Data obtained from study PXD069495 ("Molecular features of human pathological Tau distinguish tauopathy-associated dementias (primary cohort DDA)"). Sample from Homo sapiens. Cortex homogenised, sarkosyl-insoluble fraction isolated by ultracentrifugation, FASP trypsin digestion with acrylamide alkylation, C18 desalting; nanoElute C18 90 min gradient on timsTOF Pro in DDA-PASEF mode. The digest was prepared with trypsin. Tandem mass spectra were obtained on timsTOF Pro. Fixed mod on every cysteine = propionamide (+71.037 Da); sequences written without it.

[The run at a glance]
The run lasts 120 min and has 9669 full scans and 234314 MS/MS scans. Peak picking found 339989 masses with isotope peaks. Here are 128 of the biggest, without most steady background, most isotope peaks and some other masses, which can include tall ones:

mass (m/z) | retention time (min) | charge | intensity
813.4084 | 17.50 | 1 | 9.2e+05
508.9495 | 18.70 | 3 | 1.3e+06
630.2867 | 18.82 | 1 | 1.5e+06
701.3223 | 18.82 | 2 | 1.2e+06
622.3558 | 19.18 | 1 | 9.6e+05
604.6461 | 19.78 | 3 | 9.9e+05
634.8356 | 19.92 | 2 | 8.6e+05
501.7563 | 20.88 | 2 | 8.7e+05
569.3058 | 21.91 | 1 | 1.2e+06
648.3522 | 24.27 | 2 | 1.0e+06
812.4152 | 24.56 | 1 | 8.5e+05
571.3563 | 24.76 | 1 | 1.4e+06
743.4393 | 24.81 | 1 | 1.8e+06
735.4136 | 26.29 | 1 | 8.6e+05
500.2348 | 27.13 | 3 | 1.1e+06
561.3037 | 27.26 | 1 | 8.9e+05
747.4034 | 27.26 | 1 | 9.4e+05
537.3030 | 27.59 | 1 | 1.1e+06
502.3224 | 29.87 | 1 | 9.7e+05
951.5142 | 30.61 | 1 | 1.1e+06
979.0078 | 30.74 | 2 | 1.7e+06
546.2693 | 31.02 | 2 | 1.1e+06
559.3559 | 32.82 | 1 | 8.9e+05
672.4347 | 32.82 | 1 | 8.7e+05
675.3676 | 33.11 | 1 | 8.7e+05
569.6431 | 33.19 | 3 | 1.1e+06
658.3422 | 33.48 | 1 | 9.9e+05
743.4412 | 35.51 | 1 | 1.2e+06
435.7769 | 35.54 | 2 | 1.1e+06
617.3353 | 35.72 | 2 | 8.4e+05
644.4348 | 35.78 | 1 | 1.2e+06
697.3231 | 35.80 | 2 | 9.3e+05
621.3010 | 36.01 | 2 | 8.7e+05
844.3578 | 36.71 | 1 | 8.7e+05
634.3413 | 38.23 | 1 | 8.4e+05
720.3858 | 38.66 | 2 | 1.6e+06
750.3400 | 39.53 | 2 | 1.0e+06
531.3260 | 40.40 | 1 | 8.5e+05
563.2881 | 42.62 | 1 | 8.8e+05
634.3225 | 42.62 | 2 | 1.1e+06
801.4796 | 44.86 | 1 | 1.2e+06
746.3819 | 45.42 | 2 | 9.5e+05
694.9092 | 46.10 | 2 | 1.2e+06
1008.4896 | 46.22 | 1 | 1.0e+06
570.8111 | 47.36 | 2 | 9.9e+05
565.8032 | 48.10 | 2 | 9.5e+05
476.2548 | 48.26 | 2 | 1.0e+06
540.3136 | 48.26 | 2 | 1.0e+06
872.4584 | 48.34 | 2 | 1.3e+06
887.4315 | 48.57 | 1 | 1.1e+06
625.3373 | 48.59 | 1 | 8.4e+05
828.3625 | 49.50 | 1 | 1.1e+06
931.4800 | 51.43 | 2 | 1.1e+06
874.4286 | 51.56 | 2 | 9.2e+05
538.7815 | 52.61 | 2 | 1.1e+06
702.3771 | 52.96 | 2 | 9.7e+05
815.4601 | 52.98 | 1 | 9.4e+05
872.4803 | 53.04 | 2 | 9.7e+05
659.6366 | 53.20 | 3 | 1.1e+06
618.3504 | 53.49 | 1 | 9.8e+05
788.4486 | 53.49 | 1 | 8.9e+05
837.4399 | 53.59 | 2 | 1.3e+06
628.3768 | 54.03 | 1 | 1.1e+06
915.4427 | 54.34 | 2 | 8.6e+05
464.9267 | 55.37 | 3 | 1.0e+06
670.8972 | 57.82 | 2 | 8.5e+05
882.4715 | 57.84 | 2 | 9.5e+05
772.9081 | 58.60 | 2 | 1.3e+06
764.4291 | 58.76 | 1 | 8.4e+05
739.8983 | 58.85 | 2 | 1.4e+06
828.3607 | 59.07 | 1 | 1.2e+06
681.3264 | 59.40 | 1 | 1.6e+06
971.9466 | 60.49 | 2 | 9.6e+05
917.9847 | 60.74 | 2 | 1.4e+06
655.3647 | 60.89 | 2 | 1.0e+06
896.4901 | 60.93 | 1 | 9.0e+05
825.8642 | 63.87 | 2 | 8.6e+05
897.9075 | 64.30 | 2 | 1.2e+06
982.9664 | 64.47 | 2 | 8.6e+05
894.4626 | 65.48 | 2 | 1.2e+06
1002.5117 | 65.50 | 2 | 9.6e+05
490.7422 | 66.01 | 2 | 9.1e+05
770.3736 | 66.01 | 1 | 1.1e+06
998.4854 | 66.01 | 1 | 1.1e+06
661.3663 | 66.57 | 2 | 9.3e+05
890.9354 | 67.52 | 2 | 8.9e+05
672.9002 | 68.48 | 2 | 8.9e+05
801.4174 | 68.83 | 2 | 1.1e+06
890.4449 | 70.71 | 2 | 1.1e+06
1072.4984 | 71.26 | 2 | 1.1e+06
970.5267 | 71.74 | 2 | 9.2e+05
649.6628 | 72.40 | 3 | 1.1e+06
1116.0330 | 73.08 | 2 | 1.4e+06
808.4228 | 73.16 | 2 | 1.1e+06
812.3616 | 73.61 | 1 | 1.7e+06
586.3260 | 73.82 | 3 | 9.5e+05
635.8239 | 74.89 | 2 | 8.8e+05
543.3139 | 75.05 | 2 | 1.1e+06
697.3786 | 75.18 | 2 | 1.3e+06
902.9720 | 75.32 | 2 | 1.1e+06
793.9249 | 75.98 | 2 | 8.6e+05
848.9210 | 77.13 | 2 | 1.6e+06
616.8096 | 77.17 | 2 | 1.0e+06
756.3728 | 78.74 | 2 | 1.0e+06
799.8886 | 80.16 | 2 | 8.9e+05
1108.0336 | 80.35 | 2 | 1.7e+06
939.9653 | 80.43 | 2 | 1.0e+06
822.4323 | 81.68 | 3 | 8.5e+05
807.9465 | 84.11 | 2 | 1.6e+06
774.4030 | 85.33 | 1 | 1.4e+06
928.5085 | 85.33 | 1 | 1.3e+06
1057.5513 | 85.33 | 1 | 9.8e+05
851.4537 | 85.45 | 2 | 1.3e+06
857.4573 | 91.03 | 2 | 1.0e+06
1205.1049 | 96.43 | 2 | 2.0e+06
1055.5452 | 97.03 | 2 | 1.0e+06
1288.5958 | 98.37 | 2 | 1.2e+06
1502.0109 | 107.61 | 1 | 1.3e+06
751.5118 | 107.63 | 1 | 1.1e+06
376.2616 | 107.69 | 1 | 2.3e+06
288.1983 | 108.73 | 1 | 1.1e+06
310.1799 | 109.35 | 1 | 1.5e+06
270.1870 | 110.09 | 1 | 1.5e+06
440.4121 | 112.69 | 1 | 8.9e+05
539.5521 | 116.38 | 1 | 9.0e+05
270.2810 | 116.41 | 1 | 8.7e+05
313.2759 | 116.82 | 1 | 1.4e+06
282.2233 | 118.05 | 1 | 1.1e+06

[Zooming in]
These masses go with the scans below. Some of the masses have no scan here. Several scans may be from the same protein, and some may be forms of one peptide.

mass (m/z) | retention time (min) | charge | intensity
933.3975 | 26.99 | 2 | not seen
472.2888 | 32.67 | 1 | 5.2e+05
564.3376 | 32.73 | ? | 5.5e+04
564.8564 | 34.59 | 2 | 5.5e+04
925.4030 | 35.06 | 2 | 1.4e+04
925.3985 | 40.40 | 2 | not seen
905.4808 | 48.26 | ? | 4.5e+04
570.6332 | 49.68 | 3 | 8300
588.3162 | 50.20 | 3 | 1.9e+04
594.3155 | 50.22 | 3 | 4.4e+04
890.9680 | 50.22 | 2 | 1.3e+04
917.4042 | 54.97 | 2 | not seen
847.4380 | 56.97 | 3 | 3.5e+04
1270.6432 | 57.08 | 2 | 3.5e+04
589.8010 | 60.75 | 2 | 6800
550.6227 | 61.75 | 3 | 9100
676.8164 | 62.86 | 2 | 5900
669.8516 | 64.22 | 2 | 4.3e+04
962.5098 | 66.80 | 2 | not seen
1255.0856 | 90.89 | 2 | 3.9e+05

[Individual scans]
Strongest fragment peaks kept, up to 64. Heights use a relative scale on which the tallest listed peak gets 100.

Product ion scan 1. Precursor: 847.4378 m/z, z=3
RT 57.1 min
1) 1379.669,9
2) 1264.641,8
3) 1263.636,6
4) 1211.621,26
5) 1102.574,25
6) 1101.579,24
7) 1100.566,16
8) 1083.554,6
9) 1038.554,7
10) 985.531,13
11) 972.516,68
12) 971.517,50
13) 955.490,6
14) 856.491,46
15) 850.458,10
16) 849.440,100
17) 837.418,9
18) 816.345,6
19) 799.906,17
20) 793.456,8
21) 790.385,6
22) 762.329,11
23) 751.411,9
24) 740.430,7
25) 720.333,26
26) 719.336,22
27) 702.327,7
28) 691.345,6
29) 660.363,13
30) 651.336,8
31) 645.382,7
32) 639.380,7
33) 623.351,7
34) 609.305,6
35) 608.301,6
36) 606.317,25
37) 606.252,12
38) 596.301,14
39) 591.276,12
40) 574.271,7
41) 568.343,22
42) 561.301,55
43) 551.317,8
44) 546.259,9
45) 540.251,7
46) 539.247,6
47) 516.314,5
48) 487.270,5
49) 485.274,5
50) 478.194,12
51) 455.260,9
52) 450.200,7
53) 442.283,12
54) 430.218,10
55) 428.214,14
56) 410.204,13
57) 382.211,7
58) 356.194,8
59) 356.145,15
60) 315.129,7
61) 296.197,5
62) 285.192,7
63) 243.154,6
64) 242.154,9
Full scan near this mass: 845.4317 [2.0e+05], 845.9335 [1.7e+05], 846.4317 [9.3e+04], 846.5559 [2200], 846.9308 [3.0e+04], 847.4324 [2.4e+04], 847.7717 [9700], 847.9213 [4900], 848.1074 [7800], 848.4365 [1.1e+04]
Matched peaks: 561.30 y5+; 660.36 y6+ +V; 856.49 y8+ +PV; 1211.62 y11+ +PEE; 606.32 y11++; 455.26 b5+; 568.34 b6+ +I; 639.38 b7+ +A; 740.43 b8+ +T; 985.53 b11+ +ASS; 1379.67 y13-H2O+; 551.32 b6-NH3+; 793.46 b9-H2O+; 1038.55 b12-H2O+; 285.19 a3+; 296.20 int. PVV; 356.15 int. EPE; 356.19 int. VNAA; 651.34 int. PEEPVV
Proposed peptide: VVNAAIATASSASGEPEEPVVPSTTR
Posterior probability: 0.90
From: Spectrin beta chain, non-erythrocytic 2 (SPTBN2, O15020)

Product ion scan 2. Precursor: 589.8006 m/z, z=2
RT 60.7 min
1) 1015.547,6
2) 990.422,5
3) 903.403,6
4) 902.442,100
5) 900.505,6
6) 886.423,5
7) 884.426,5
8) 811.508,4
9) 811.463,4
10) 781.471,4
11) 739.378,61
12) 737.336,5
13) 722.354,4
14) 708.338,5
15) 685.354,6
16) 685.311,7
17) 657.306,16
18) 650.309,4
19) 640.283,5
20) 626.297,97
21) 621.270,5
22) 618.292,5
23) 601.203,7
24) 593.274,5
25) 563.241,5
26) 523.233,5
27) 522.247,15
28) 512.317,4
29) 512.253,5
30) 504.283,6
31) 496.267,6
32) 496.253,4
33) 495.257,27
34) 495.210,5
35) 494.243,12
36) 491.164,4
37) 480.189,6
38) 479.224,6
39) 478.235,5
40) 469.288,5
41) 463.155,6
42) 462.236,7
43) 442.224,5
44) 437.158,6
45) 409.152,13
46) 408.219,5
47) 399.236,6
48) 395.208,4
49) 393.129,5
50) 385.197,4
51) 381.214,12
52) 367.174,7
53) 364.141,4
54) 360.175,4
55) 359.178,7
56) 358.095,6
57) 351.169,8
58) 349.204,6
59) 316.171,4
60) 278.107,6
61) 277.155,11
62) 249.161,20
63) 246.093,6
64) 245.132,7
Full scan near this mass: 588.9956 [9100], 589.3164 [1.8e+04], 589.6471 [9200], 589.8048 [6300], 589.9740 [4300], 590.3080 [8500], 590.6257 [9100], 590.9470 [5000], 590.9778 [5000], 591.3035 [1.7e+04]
Matched peaks: 381.21 y3+ +YAK; 495.26 y4+ +N; 626.30 y5+ +M; 739.38 y6+ +L; 902.44 y7+ +Y; 277.16 b2+ +YL; 478.24 y4-NH3+; 722.35 y6-NH3+; 249.16 a2+; 245.13 int. LM; 246.09 int. MN; 359.18 int. LMN; 409.15 int. MNY; 480.19 int. MNYA
Proposed peptide: YLYLMNYAK
Posterior probability: 0.99
From: AP-2 complex subunit beta (AP2B1, P63010) (or a close relative)

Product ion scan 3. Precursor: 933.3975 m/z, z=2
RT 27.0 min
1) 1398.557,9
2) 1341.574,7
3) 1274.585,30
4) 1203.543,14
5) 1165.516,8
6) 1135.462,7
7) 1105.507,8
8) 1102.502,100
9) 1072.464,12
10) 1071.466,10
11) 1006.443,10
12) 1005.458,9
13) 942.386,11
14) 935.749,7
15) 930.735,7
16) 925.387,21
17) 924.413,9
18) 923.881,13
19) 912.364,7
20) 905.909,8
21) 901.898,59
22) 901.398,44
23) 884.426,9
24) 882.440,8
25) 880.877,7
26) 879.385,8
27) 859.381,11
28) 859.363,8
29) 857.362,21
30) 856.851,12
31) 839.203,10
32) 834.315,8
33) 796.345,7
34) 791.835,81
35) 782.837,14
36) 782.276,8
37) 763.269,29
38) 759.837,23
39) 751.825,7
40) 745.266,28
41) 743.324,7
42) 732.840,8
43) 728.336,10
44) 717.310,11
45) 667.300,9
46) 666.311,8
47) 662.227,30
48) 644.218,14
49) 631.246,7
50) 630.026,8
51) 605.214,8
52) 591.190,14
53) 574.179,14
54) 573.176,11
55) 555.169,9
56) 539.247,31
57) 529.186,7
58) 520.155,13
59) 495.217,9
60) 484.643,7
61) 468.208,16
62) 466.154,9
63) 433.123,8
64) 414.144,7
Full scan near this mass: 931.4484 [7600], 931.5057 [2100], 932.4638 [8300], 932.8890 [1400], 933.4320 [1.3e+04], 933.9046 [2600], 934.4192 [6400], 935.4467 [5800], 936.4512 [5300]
Matched peaks: 1005.46 y8+; 1102.50 y9+ +P; 1203.54 y10+ +T; 1274.59 y11+ +A; 433.12 b4+; 520.16 b5+ +S; 591.19 b6+ +A; 662.23 b7+ +A; 763.27 b8+ +T; 859.38 y7-H2O+; 573.18 b6-H2O+; 644.22 b7-H2O+; 745.27 b8-H2O+; 923.88 parent-H2O++; 574.18 b6-H2O+ iso1
Proposed peptide: DSDDSAATPQDETVEER picked at isotope +1
Posterior probability: 0.90
From: Triple functional domain protein (TRIO, O75962)
Looks chimeric with: GPEPSAQEQM(+15.99)EGM(+15.99)LCR, charge 2, m/z 933.39; its peaks: 468.21 b5+; 539.25 b6+; 666.31 y5+; 796.35 b8+; 942.39 y7+

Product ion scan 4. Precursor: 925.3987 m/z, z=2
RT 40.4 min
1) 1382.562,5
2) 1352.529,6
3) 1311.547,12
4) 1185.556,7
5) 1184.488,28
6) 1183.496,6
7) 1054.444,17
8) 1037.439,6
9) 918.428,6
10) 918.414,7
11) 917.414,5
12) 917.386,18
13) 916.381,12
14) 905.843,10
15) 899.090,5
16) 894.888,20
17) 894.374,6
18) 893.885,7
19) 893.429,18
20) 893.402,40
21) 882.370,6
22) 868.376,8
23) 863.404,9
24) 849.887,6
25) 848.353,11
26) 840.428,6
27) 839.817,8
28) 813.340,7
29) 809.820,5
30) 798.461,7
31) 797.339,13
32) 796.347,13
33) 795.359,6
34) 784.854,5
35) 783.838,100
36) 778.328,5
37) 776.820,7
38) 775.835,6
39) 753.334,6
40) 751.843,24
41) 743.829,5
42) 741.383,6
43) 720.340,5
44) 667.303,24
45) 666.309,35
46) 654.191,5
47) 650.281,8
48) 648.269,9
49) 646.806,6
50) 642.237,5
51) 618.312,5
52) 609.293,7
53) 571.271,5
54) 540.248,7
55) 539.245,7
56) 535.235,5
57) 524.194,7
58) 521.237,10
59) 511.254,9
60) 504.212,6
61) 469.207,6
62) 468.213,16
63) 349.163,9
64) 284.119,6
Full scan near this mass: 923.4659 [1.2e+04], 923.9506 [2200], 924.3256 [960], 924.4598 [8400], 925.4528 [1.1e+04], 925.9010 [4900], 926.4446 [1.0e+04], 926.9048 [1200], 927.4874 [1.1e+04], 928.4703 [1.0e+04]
Matched peaks: 349.16 y2+ +CR; 609.29 y4+ +M(+15.99)L; 666.31 y5+ +G; 795.36 y6+ +E; 1054.44 y8+ +QM; 1183.50 y9+ +E; 1311.55 y10+ +Q; 1382.56 y11+ +A; 783.84 y13++ +PS; 848.35 y14++ +E; 284.12 b3+ +GPE; 468.21 b5+ +PS; 539.25 b6+ +A; 667.30 b7+ +Q; 796.35 b8+ +E; 1184.49 b11+ +QME; 751.84 y13-CH4SO++; 521.24 b6-H2O+; 650.28 b7-NH3+; 778.33 b8-H2O+; 1037.44 b10-H2O+; 511.25 a6+; 893.40 parent-CH4SO++; 916.38 parent-H2O++
Proposed peptide: GPEPSAQEQMEGM(+15.99)LCR
Posterior probability: 0.99
From: Spectrin beta chain, non-erythrocytic 2 (SPTBN2, O15020)

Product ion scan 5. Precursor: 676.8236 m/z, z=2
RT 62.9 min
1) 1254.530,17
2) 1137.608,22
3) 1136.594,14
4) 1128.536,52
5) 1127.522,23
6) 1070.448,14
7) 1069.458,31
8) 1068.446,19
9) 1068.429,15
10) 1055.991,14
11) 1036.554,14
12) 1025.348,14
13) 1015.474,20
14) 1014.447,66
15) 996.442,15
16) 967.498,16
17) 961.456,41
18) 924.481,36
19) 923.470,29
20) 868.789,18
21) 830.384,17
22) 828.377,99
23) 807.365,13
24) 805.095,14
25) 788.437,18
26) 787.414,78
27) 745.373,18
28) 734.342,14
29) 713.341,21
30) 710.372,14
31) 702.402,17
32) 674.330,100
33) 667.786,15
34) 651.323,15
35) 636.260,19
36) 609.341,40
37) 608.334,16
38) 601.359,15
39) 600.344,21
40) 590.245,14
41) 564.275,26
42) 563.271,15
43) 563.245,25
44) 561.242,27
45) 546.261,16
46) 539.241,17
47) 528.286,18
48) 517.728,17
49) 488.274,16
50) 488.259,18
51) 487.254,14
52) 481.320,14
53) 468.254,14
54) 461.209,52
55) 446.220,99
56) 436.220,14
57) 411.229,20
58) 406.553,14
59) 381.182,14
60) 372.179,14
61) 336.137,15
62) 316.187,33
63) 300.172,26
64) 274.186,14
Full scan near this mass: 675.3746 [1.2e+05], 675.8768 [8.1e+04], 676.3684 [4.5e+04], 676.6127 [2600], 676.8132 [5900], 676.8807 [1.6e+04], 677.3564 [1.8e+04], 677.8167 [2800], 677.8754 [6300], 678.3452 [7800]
Matched peaks: 446.22 y3+ +PCR; 561.24 y4+ +D; 674.33 y5+ +L; 787.41 y6+ +I; 961.46 y7+ +C
Proposed peptide: IDYCILDPCR
Posterior probability: 0.99
From: Delta and Notch-like epidermal growth factor-related receptor (DNER, Q8NFT8)

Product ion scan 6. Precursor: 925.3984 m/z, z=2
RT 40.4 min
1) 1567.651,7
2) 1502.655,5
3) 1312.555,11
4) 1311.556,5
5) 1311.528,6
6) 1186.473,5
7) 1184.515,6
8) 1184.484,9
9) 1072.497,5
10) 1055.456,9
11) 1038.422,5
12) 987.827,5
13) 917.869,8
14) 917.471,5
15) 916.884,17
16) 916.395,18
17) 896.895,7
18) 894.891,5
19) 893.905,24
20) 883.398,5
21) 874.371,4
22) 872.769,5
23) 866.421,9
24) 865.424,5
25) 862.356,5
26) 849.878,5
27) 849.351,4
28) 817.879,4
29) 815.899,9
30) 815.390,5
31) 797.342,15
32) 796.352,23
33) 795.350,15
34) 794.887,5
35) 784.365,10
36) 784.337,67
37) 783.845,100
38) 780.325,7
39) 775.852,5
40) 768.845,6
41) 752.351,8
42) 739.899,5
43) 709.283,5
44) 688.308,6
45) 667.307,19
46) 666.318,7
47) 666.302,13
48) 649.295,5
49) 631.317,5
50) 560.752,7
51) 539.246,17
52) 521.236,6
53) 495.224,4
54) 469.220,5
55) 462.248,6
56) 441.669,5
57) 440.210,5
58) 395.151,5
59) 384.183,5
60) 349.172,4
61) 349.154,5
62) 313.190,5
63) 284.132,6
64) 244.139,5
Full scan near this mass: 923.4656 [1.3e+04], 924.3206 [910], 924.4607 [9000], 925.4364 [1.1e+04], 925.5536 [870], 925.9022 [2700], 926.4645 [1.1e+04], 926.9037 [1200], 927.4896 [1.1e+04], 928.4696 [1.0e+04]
The same precursor as scan 4 and at about the same time. Recurring here: that scan's b7+, b8+, b11+, y2+, y5+, y6+, y10+ and y13++.
Matched peaks: 349.17 y2+ +CR; 462.25 y3+ +L; 666.30 y5+ +GM(+15.99); 795.35 y6+ +E; 1311.56 y10+; 783.85 y13++ +PSA; 896.90 y15++ +PE; 539.25 b6+; 667.31 b7+ +Q; 796.35 b8+ +E; 1055.46 b10+ +QM; 1184.48 b11+ +E; 521.24 b6-H2O+; 649.30 b7-H2O+; 1038.42 b10-NH3+; 916.40 parent-H2O++; 916.88 parent-NH3++
Proposed peptide: GPEPSAQEQMEGM(+15.99)LCR
Posterior probability: 0.99
From: Spectrin beta chain, non-erythrocytic 2 (SPTBN2, O15020)

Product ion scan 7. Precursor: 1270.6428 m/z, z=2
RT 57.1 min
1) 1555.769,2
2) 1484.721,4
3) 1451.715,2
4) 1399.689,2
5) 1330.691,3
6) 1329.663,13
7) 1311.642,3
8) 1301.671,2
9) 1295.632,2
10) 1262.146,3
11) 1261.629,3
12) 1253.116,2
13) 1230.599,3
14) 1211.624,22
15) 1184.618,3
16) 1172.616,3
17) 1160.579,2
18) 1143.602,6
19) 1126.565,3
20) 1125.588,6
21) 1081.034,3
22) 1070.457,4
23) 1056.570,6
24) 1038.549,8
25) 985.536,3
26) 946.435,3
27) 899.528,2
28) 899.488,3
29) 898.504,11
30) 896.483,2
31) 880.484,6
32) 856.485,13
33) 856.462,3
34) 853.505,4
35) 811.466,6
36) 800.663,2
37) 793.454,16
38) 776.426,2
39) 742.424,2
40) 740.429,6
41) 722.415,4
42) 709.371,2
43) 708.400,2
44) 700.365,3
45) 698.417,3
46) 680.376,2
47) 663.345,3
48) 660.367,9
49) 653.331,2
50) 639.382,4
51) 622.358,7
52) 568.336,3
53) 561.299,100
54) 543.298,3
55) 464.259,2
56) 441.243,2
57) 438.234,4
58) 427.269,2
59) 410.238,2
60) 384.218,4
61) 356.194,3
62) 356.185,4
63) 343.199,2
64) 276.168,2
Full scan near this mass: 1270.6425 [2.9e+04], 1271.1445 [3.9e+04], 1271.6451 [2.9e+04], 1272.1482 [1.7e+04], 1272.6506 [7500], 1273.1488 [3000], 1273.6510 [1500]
The same neutral mass as scan 1, at another charge and at about the same time. Recurring here: scan 1's b7+, b8+, b11+, y5+, y6+, y8+ and y11+.
Matched peaks: 276.17 y2+ +TR; 561.30 y5+ +PST; 660.37 y6+ +V; 856.49 y8+ +PV; 1211.62 y11+ +PEE; 1484.72 y14+ +SGE; 384.22 b4+; 639.38 b7+ +AIA; 740.43 b8+ +T; 811.47 b9+ +A; 898.50 b10+ +S; 985.54 b11+ +S; 1056.57 b12+ +A; 1143.60 b13+ +S; 1329.66 b15+ +GE; 1555.77 b17+ +PE; 438.23 b5-NH3+; 622.36 b7-NH3+; 722.42 b8-H2O+; 793.45 b9-H2O+; 880.48 b10-H2O+; 1038.55 b12-H2O+; 1125.59 b13-H2O+; 1126.57 b13-NH3+; 1311.64 b15-H2O+; 1301.67 a15+; 1261.63 parent-H2O++; 1262.15 parent-NH3++; 356.19 int. VNAA
Proposed peptide: VVNAAIATASSASGEPEEPVVPSTTR
Posterior probability: 0.99
From: Spectrin beta chain, non-erythrocytic 2 (SPTBN2, O15020)

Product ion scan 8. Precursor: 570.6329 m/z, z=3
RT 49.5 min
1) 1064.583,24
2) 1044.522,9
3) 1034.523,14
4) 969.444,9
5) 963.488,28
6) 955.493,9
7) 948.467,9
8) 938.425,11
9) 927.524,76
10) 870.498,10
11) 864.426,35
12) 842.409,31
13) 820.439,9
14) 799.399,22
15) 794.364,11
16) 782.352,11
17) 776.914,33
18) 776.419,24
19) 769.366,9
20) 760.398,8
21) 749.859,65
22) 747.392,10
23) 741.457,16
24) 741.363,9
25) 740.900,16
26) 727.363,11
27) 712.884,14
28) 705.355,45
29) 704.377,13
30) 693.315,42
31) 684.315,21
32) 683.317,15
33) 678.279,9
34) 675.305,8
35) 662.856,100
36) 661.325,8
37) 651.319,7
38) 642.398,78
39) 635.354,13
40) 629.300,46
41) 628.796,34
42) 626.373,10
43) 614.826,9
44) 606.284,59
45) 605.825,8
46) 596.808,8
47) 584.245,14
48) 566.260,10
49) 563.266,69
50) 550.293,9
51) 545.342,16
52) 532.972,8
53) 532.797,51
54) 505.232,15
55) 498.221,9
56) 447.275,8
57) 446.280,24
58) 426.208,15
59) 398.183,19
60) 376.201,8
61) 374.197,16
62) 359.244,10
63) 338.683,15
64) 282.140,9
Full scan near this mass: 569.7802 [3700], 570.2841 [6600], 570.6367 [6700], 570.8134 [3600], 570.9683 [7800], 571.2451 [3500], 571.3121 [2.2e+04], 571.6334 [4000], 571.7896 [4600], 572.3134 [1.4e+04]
Matched peaks: 359.24 y3+ +LAR; 446.28 y4+ +S; 545.34 y5+ +V; 642.40 y6+ +P; 741.46 y7+ +V; 870.50 y8+ +E; 927.52 y9+ +G; 1064.58 y10+ +H; 532.80 y10++; 662.86 y12++ +PY; 740.90 y14++ +GV; 776.42 y15++ +A; 969.44 b10+; 605.83 y11-NH3++; 398.18 int. PYH; 584.25 int. PYHGE; 683.32 int. PYHGEV; 776.91 y15++ iso1
Proposed peptide: ASAGVPYHGEVPVSLAR
Posterior probability: 0.99
From: Spectrin beta chain, non-erythrocytic 2 (SPTBN2, O15020)

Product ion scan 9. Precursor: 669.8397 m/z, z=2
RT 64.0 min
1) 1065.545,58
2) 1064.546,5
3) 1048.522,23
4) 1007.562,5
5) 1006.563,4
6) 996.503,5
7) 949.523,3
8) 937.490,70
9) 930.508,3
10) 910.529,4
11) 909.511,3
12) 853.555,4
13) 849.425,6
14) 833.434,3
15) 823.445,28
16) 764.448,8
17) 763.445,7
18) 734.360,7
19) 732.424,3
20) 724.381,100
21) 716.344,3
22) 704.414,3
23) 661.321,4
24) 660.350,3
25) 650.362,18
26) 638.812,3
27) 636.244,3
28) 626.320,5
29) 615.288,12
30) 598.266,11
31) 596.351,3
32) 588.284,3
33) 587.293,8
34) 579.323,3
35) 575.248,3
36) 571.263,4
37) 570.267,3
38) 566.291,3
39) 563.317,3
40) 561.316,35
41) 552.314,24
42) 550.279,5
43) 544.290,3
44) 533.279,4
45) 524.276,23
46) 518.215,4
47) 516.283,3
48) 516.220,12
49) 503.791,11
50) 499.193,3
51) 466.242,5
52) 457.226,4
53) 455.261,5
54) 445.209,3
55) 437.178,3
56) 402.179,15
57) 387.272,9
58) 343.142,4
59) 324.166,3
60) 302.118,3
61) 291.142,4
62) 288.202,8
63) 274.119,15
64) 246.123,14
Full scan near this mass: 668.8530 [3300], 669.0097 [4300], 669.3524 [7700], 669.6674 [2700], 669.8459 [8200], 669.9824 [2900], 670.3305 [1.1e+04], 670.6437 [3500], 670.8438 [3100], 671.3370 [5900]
Matched peaks: 288.20 y2+ +LR; 387.27 y3+ +V; 561.32 y4+ +C; 724.38 y5+ +Y; 823.45 y6+ +V; 937.49 y7+ +N; 1065.55 y8+ +Q; 533.28 y8++; 626.32 y9++ +W; 274.12 b2+ +SW; 402.18 b3+ +Q; 516.22 b4+ +N; 615.29 b5+ +V; 544.29 y4-NH3+; 1048.52 y8-NH3+; 499.19 b4-NH3+; 598.27 b5-NH3+; 246.12 a2+; 587.29 a5+; 661.32 parent-NH3++
Proposed peptide: SWQNVYCVLR
Posterior probability: 0.99
From: Spectrin beta chain, non-erythrocytic 2 (SPTBN2, O15020)

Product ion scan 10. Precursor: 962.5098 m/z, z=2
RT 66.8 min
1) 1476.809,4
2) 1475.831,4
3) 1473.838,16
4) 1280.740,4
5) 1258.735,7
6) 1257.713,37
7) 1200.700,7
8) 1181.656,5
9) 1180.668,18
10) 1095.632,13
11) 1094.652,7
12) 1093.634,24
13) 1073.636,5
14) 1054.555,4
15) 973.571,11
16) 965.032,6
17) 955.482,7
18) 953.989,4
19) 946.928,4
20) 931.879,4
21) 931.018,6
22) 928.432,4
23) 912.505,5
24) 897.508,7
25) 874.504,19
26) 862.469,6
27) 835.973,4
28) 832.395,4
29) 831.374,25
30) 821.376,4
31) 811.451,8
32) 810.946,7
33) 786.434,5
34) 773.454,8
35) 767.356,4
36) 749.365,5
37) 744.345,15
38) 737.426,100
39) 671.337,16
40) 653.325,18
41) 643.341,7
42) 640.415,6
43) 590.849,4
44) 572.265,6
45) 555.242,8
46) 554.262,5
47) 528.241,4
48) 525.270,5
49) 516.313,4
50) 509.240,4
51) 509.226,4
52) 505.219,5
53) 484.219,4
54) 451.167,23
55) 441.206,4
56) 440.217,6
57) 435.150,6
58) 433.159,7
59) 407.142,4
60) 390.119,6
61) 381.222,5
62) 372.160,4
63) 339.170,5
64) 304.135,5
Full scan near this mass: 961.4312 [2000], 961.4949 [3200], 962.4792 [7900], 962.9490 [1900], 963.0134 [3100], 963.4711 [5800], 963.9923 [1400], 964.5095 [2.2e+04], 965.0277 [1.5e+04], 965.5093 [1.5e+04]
Matched peaks: 640.42 y6+; 897.51 y9+ +GAE; 1093.63 y11+ +PV; 1180.67 y12+ +S; 590.85 y12++; 1473.84 y15+ +PPV; 737.43 y15++; 810.95 y16++ +M(+15.99); 304.14 b3+ +AMT; 451.17 b4+ +M(+15.99); 744.35 b7+ +PPV; 831.37 b8+ +S; 928.43 b9+ +P; 433.16 b4-H2O+; 953.99 parent-NH3++; 811.45 y16++ iso1
Proposed peptide: AMTM(+15.99)PPVSPVGAEGPVVLR
Posterior probability: 0.90
From: Spectrin beta chain, non-erythrocytic 2 (SPTBN2, O15020)

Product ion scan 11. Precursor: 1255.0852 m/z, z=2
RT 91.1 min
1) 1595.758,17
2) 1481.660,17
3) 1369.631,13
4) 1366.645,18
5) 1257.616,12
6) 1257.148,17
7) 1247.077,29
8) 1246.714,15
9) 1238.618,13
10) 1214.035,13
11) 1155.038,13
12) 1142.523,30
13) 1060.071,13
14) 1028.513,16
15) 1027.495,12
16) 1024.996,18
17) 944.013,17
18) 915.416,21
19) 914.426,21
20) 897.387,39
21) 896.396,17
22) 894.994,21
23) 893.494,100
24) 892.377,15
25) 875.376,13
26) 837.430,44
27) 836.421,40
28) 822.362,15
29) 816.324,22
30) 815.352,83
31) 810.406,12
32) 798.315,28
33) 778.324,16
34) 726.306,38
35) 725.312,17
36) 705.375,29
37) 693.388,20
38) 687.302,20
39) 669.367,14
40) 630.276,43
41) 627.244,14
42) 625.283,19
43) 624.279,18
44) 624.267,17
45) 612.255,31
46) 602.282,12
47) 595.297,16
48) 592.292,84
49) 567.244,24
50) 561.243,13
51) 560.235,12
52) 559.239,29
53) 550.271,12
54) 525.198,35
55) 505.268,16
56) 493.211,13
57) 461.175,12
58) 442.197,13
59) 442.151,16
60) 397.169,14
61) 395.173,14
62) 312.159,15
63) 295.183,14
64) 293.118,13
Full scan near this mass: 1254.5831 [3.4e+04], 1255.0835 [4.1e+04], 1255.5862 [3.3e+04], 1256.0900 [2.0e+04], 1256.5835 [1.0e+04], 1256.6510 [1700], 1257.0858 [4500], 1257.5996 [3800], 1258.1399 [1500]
Matched peaks: -
Proposed peptide: no confident match
Seems to contain ions of: AEGSDVANAVLDGADCIMLSGETAK, charge 2, m/z 1254.58; its peaks: 559.24 b6+; 592.29 y6+; 630.28 b7+; 705.38 y7+; 815.35 b9+; 836.42 y8+; 914.43 b10+; 1481.66 y14+

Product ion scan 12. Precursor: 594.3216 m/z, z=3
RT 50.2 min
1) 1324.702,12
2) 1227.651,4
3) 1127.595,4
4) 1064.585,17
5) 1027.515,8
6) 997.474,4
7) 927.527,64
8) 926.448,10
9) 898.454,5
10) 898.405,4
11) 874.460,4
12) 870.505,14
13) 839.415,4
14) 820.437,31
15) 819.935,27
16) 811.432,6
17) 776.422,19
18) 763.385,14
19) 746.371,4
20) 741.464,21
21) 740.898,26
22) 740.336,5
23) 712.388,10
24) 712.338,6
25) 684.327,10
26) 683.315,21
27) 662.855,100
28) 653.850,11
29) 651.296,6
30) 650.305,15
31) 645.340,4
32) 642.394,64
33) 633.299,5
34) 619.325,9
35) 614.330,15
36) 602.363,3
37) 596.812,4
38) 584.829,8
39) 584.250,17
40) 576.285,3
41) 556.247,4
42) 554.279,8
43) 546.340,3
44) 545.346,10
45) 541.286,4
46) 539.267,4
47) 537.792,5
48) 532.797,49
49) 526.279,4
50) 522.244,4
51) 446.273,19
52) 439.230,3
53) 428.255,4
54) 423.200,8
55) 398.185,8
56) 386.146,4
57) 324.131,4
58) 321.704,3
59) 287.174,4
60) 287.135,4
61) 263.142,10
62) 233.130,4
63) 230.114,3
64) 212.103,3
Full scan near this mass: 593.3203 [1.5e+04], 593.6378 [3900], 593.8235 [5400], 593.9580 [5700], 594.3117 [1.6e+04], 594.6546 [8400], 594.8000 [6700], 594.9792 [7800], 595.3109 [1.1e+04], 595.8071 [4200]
Against scan 8, the neutral mass is about 71.07 Da heavier. The peaks in common include that scan's y7+, y8+, y9+, y10+, y10++, y12++, y14++ and y15++.
Matched peaks: 446.27 y4+; 545.35 y5+ +V; 642.39 y6+ +P; 321.70 y6++; 741.46 y7+ +V; 870.51 y8+ +E; 927.53 y9+ +G; 1064.59 y10+ +H; 532.80 y10++; 1227.65 y11+ +Y; 614.33 y11++; 1324.70 y12+ +P; 662.86 y12++; 712.39 y13++ +V; 740.90 y14++ +G; 776.42 y15++ +A; 819.94 y16++ +S; 230.11 b3+ +AAS; 653.85 y12-H2O++; 212.10 b3-H2O+; 439.23 b6-H2O+; 287.14 int. ASAG; 324.13 int. HGE; 398.19 int. PYH; 423.20 int. HGEV; 584.25 int. PYHGE; 683.32 int. PYHGEV; 820.44 y16++ iso1
Proposed peptide: AASAGVPYHGEVPVSLAR
Posterior probability: 0.99
From: Spectrin beta chain, non-erythrocytic 2 (SPTBN2, O15020)

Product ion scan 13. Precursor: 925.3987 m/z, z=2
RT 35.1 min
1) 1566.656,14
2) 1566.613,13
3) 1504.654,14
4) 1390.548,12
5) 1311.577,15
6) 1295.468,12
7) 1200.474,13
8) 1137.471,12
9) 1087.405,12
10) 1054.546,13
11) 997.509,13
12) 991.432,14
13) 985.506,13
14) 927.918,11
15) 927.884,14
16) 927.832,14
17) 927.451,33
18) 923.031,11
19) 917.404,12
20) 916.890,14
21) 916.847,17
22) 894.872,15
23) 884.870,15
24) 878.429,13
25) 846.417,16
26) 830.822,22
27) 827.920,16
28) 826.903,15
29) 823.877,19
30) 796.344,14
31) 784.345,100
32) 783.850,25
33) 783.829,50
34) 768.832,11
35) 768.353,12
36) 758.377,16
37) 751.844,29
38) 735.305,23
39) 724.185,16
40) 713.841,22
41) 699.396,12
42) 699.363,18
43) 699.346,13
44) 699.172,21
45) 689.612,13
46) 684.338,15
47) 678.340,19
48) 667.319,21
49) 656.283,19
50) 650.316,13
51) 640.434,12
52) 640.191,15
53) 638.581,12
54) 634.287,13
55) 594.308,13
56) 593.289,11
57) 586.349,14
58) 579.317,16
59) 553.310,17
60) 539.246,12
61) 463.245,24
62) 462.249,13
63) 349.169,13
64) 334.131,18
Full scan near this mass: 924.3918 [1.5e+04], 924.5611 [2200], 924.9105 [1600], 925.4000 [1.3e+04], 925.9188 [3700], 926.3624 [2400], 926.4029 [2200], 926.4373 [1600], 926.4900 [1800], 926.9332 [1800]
Same precursor as scan 4, but 5 min earlier. A modification may sit on another residue here, which would move the fragments between the two sites. Shared peaks include that scan's b6+, b8+, y2+ and y13++.
Matched peaks: 349.17 y2+ +CR; 462.25 y3+ +L; 593.29 y4+ +M; 650.32 y5+ +G; 656.28 y10++; 735.31 y12++ +SA; 1566.66 y13+ +P; 783.83 y13++; 539.25 b6+; 796.34 b8+ +QE; 1200.47 b11+ +QM(+15.99)E; 751.84 y13-CH4SO++; 768.35 a8+; 916.89 parent-NH3++
Proposed peptide: GPEPSAQEQM(+15.99)EGMLCR
Posterior probability: 0.99
From: Spectrin beta chain, non-erythrocytic 2 (SPTBN2, O15020)

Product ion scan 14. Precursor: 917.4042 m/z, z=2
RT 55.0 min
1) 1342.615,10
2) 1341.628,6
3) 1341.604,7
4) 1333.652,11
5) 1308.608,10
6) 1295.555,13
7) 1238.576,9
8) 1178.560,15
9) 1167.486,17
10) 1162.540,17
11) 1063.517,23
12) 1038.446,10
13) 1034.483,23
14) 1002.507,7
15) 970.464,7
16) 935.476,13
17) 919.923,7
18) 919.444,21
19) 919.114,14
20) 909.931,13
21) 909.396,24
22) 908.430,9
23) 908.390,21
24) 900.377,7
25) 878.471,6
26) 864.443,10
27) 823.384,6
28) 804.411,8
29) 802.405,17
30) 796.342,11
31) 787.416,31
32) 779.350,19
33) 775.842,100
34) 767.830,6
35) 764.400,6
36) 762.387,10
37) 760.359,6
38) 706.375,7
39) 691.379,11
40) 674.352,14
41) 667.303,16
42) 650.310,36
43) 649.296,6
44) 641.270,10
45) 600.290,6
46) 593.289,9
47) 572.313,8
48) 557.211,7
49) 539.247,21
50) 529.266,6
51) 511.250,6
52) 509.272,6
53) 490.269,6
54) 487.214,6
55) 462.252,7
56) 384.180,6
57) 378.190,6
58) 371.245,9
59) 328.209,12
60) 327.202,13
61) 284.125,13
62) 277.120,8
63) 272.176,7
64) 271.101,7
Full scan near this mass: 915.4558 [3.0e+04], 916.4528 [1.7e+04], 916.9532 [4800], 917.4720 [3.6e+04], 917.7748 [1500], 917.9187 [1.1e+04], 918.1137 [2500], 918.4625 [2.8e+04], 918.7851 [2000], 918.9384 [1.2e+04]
Relative to scan 6, this peptide measures about 15.99 Da lighter. Recurring here: that scan's b6+, b7+, b8+ and y3+. Shifted by that mass, divided by the ion's charge: scan 6's y5+ to 650.31, y6+ to 779.35, y10+ to 1295.56, y13++ to 775.84.
Matched peaks: 462.25 y3+ +LCR; 593.29 y4+ +M; 650.31 y5+ +G; 779.35 y6+ +E; 1038.45 y8+ +QM; 1167.49 y9+ +E; 1295.56 y10+ +Q; 775.84 y13++ +PSA; 284.13 b3+ +GPE; 539.25 b6+ +PSA; 667.30 b7+ +Q; 796.34 b8+ +E; 649.30 b7-H2O+; 511.25 a6+; 908.39 parent-H2O++
Proposed peptide: GPEPSAQEQMEGMLCR
Posterior probability: 0.99
From: Spectrin beta chain, non-erythrocytic 2 (SPTBN2, O15020)

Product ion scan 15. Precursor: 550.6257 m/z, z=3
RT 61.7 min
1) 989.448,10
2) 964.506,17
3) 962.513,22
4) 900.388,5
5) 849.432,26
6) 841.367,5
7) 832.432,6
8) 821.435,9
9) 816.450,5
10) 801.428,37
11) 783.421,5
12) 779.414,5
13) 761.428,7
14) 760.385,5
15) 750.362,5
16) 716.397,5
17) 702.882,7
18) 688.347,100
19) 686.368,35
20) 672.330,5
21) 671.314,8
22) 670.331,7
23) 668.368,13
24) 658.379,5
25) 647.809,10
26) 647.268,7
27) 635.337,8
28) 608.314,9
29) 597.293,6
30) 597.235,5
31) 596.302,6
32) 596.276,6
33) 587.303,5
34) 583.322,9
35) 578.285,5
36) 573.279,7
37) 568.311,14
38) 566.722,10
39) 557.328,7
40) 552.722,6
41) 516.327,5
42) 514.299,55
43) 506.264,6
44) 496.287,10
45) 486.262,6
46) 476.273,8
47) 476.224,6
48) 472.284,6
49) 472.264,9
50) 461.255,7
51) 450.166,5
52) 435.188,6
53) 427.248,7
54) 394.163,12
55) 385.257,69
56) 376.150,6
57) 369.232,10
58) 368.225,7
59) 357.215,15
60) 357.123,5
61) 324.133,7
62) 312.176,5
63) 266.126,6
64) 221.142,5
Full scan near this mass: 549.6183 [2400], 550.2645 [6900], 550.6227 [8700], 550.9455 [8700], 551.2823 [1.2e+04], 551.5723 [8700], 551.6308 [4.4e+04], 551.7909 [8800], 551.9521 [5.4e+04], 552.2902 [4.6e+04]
Matched peaks: 385.26 y3+ +PLR; 514.30 y4+ +E; 688.35 y5+ +C; 801.43 y6+ +L; 964.51 y7+ +Y; 557.33 b5+; 686.37 b6+ +E; 849.43 b7+ +Y; 962.51 b8+ +L; 368.23 y3-NH3+; 496.29 y4-H2O+; 670.33 y5-H2O+; 671.31 y5-NH3+; 783.42 y6-H2O+; 668.37 b6-H2O+; 658.38 a6+; 821.44 a7+; 357.22 int. DKI; 376.15 int. TEY-H2O; 394.16 int. TEY
Proposed peptide: VDKITEYLCEPLR
Posterior probability: 0.99
From: AP-2 complex subunit beta (AP2B1, P63010) (or a close relative)

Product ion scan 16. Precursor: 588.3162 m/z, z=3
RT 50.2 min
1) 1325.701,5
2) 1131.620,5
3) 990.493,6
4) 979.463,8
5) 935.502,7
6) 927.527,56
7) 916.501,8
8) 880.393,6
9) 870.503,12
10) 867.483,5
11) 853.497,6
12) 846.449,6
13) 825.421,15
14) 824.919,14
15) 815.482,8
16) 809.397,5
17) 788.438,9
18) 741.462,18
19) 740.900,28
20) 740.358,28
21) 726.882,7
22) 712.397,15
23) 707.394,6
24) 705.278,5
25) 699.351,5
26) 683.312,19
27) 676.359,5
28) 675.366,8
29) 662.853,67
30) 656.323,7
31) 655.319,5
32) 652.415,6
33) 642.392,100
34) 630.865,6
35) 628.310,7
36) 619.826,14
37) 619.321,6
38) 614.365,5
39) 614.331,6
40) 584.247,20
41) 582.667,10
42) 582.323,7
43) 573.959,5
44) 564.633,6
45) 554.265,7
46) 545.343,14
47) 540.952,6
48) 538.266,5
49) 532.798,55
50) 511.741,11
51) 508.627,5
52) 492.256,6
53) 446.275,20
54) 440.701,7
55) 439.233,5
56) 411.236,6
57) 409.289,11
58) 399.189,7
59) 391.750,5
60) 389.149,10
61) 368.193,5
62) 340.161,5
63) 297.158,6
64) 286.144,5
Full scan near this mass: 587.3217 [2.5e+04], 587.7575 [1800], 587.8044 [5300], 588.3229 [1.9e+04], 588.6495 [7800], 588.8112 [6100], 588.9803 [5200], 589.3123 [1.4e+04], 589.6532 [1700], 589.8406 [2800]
Relative to scan 12, this peptide measures about 18.02 Da lighter. Recurring here: that scan's y7+, y8+, y9+, y10++, y11++, y12++, y13++ and y14++.
Matched peaks: 446.28 y4+; 545.34 y5+ +V; 642.39 y6+ +P; 741.46 y7+ +V; 870.50 y8+ +E; 927.53 y9+ +G; 532.80 y10++ +H; 614.33 y11++ +Y; 662.85 y12++ +P; 712.40 y13++ +V; 740.90 y14++ +G; 540.95 y16+++ +S(-18.01)A; 846.45 y17++ +A; 564.63 y17+++; 340.16 b5+; 439.23 b6+ +V; 699.35 b8+ +PY; 511.74 b11++ +HGE; 411.24 a6+; 297.16 int. S(-18.01)AGV; 584.25 int. PYHGE
Proposed peptide: AAS(-18.01)AGVPYHGEVPVSLAR
Posterior probability: 0.85
From: Spectrin beta chain, non-erythrocytic 2 (SPTBN2, O15020)

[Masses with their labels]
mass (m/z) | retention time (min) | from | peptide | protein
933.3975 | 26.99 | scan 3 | DSDDSAATPQDETVEER picked at isotope +1 | TRIO
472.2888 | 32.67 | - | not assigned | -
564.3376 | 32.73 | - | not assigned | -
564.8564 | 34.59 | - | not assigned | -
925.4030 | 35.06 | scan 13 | GPEPSAQEQM(+15.99)EGMLCR | SPTBN2
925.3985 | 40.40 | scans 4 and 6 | GPEPSAQEQMEGM(+15.99)LCR | SPTBN2
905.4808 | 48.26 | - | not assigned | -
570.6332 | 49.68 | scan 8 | ASAGVPYHGEVPVSLAR | SPTBN2
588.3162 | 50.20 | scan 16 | AAS(-18.01)AGVPYHGEVPVSLAR | SPTBN2
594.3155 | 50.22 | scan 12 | AASAGVPYHGEVPVSLAR | SPTBN2
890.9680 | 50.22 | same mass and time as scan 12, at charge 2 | AASAGVPYHGEVPVSLAR | SPTBN2
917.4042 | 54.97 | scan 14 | GPEPSAQEQMEGMLCR | SPTBN2
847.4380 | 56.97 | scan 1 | VVNAAIATASSASGEPEEPVVPSTTR | SPTBN2
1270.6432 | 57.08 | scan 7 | VVNAAIATASSASGEPEEPVVPSTTR | SPTBN2
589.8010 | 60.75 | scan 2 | YLYLMNYAK | AP2B1 (or a close relative)
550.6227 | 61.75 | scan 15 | VDKITEYLCEPLR | AP2B1 (or a close relative)
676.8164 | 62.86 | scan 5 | IDYCILDPCR | DNER
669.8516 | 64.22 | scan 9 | SWQNVYCVLR | SPTBN2
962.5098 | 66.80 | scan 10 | AMTM(+15.99)PPVSPVGAEGPVVLR | SPTBN2
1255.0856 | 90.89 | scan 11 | not assigned | -

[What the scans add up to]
- Scans 1, 4, 6, 7, 8, 9, 10, 12, 13, 14 and 16: 6 peptides of Spectrin beta chain, non-erythrocytic 2 (SPTBN2, O15020). These scans cover residues 2212-2227, 2242-2251, 2263-2280, 2322-2347 and 2352-2370 of its 2390 residues.
- Scans 2 and 15: 2 peptides of AP-2 complex subunit beta (AP2B1, P63010). These scans cover residues 70-78 and 115-127 of its 937 residues. Each could also come from a close relative.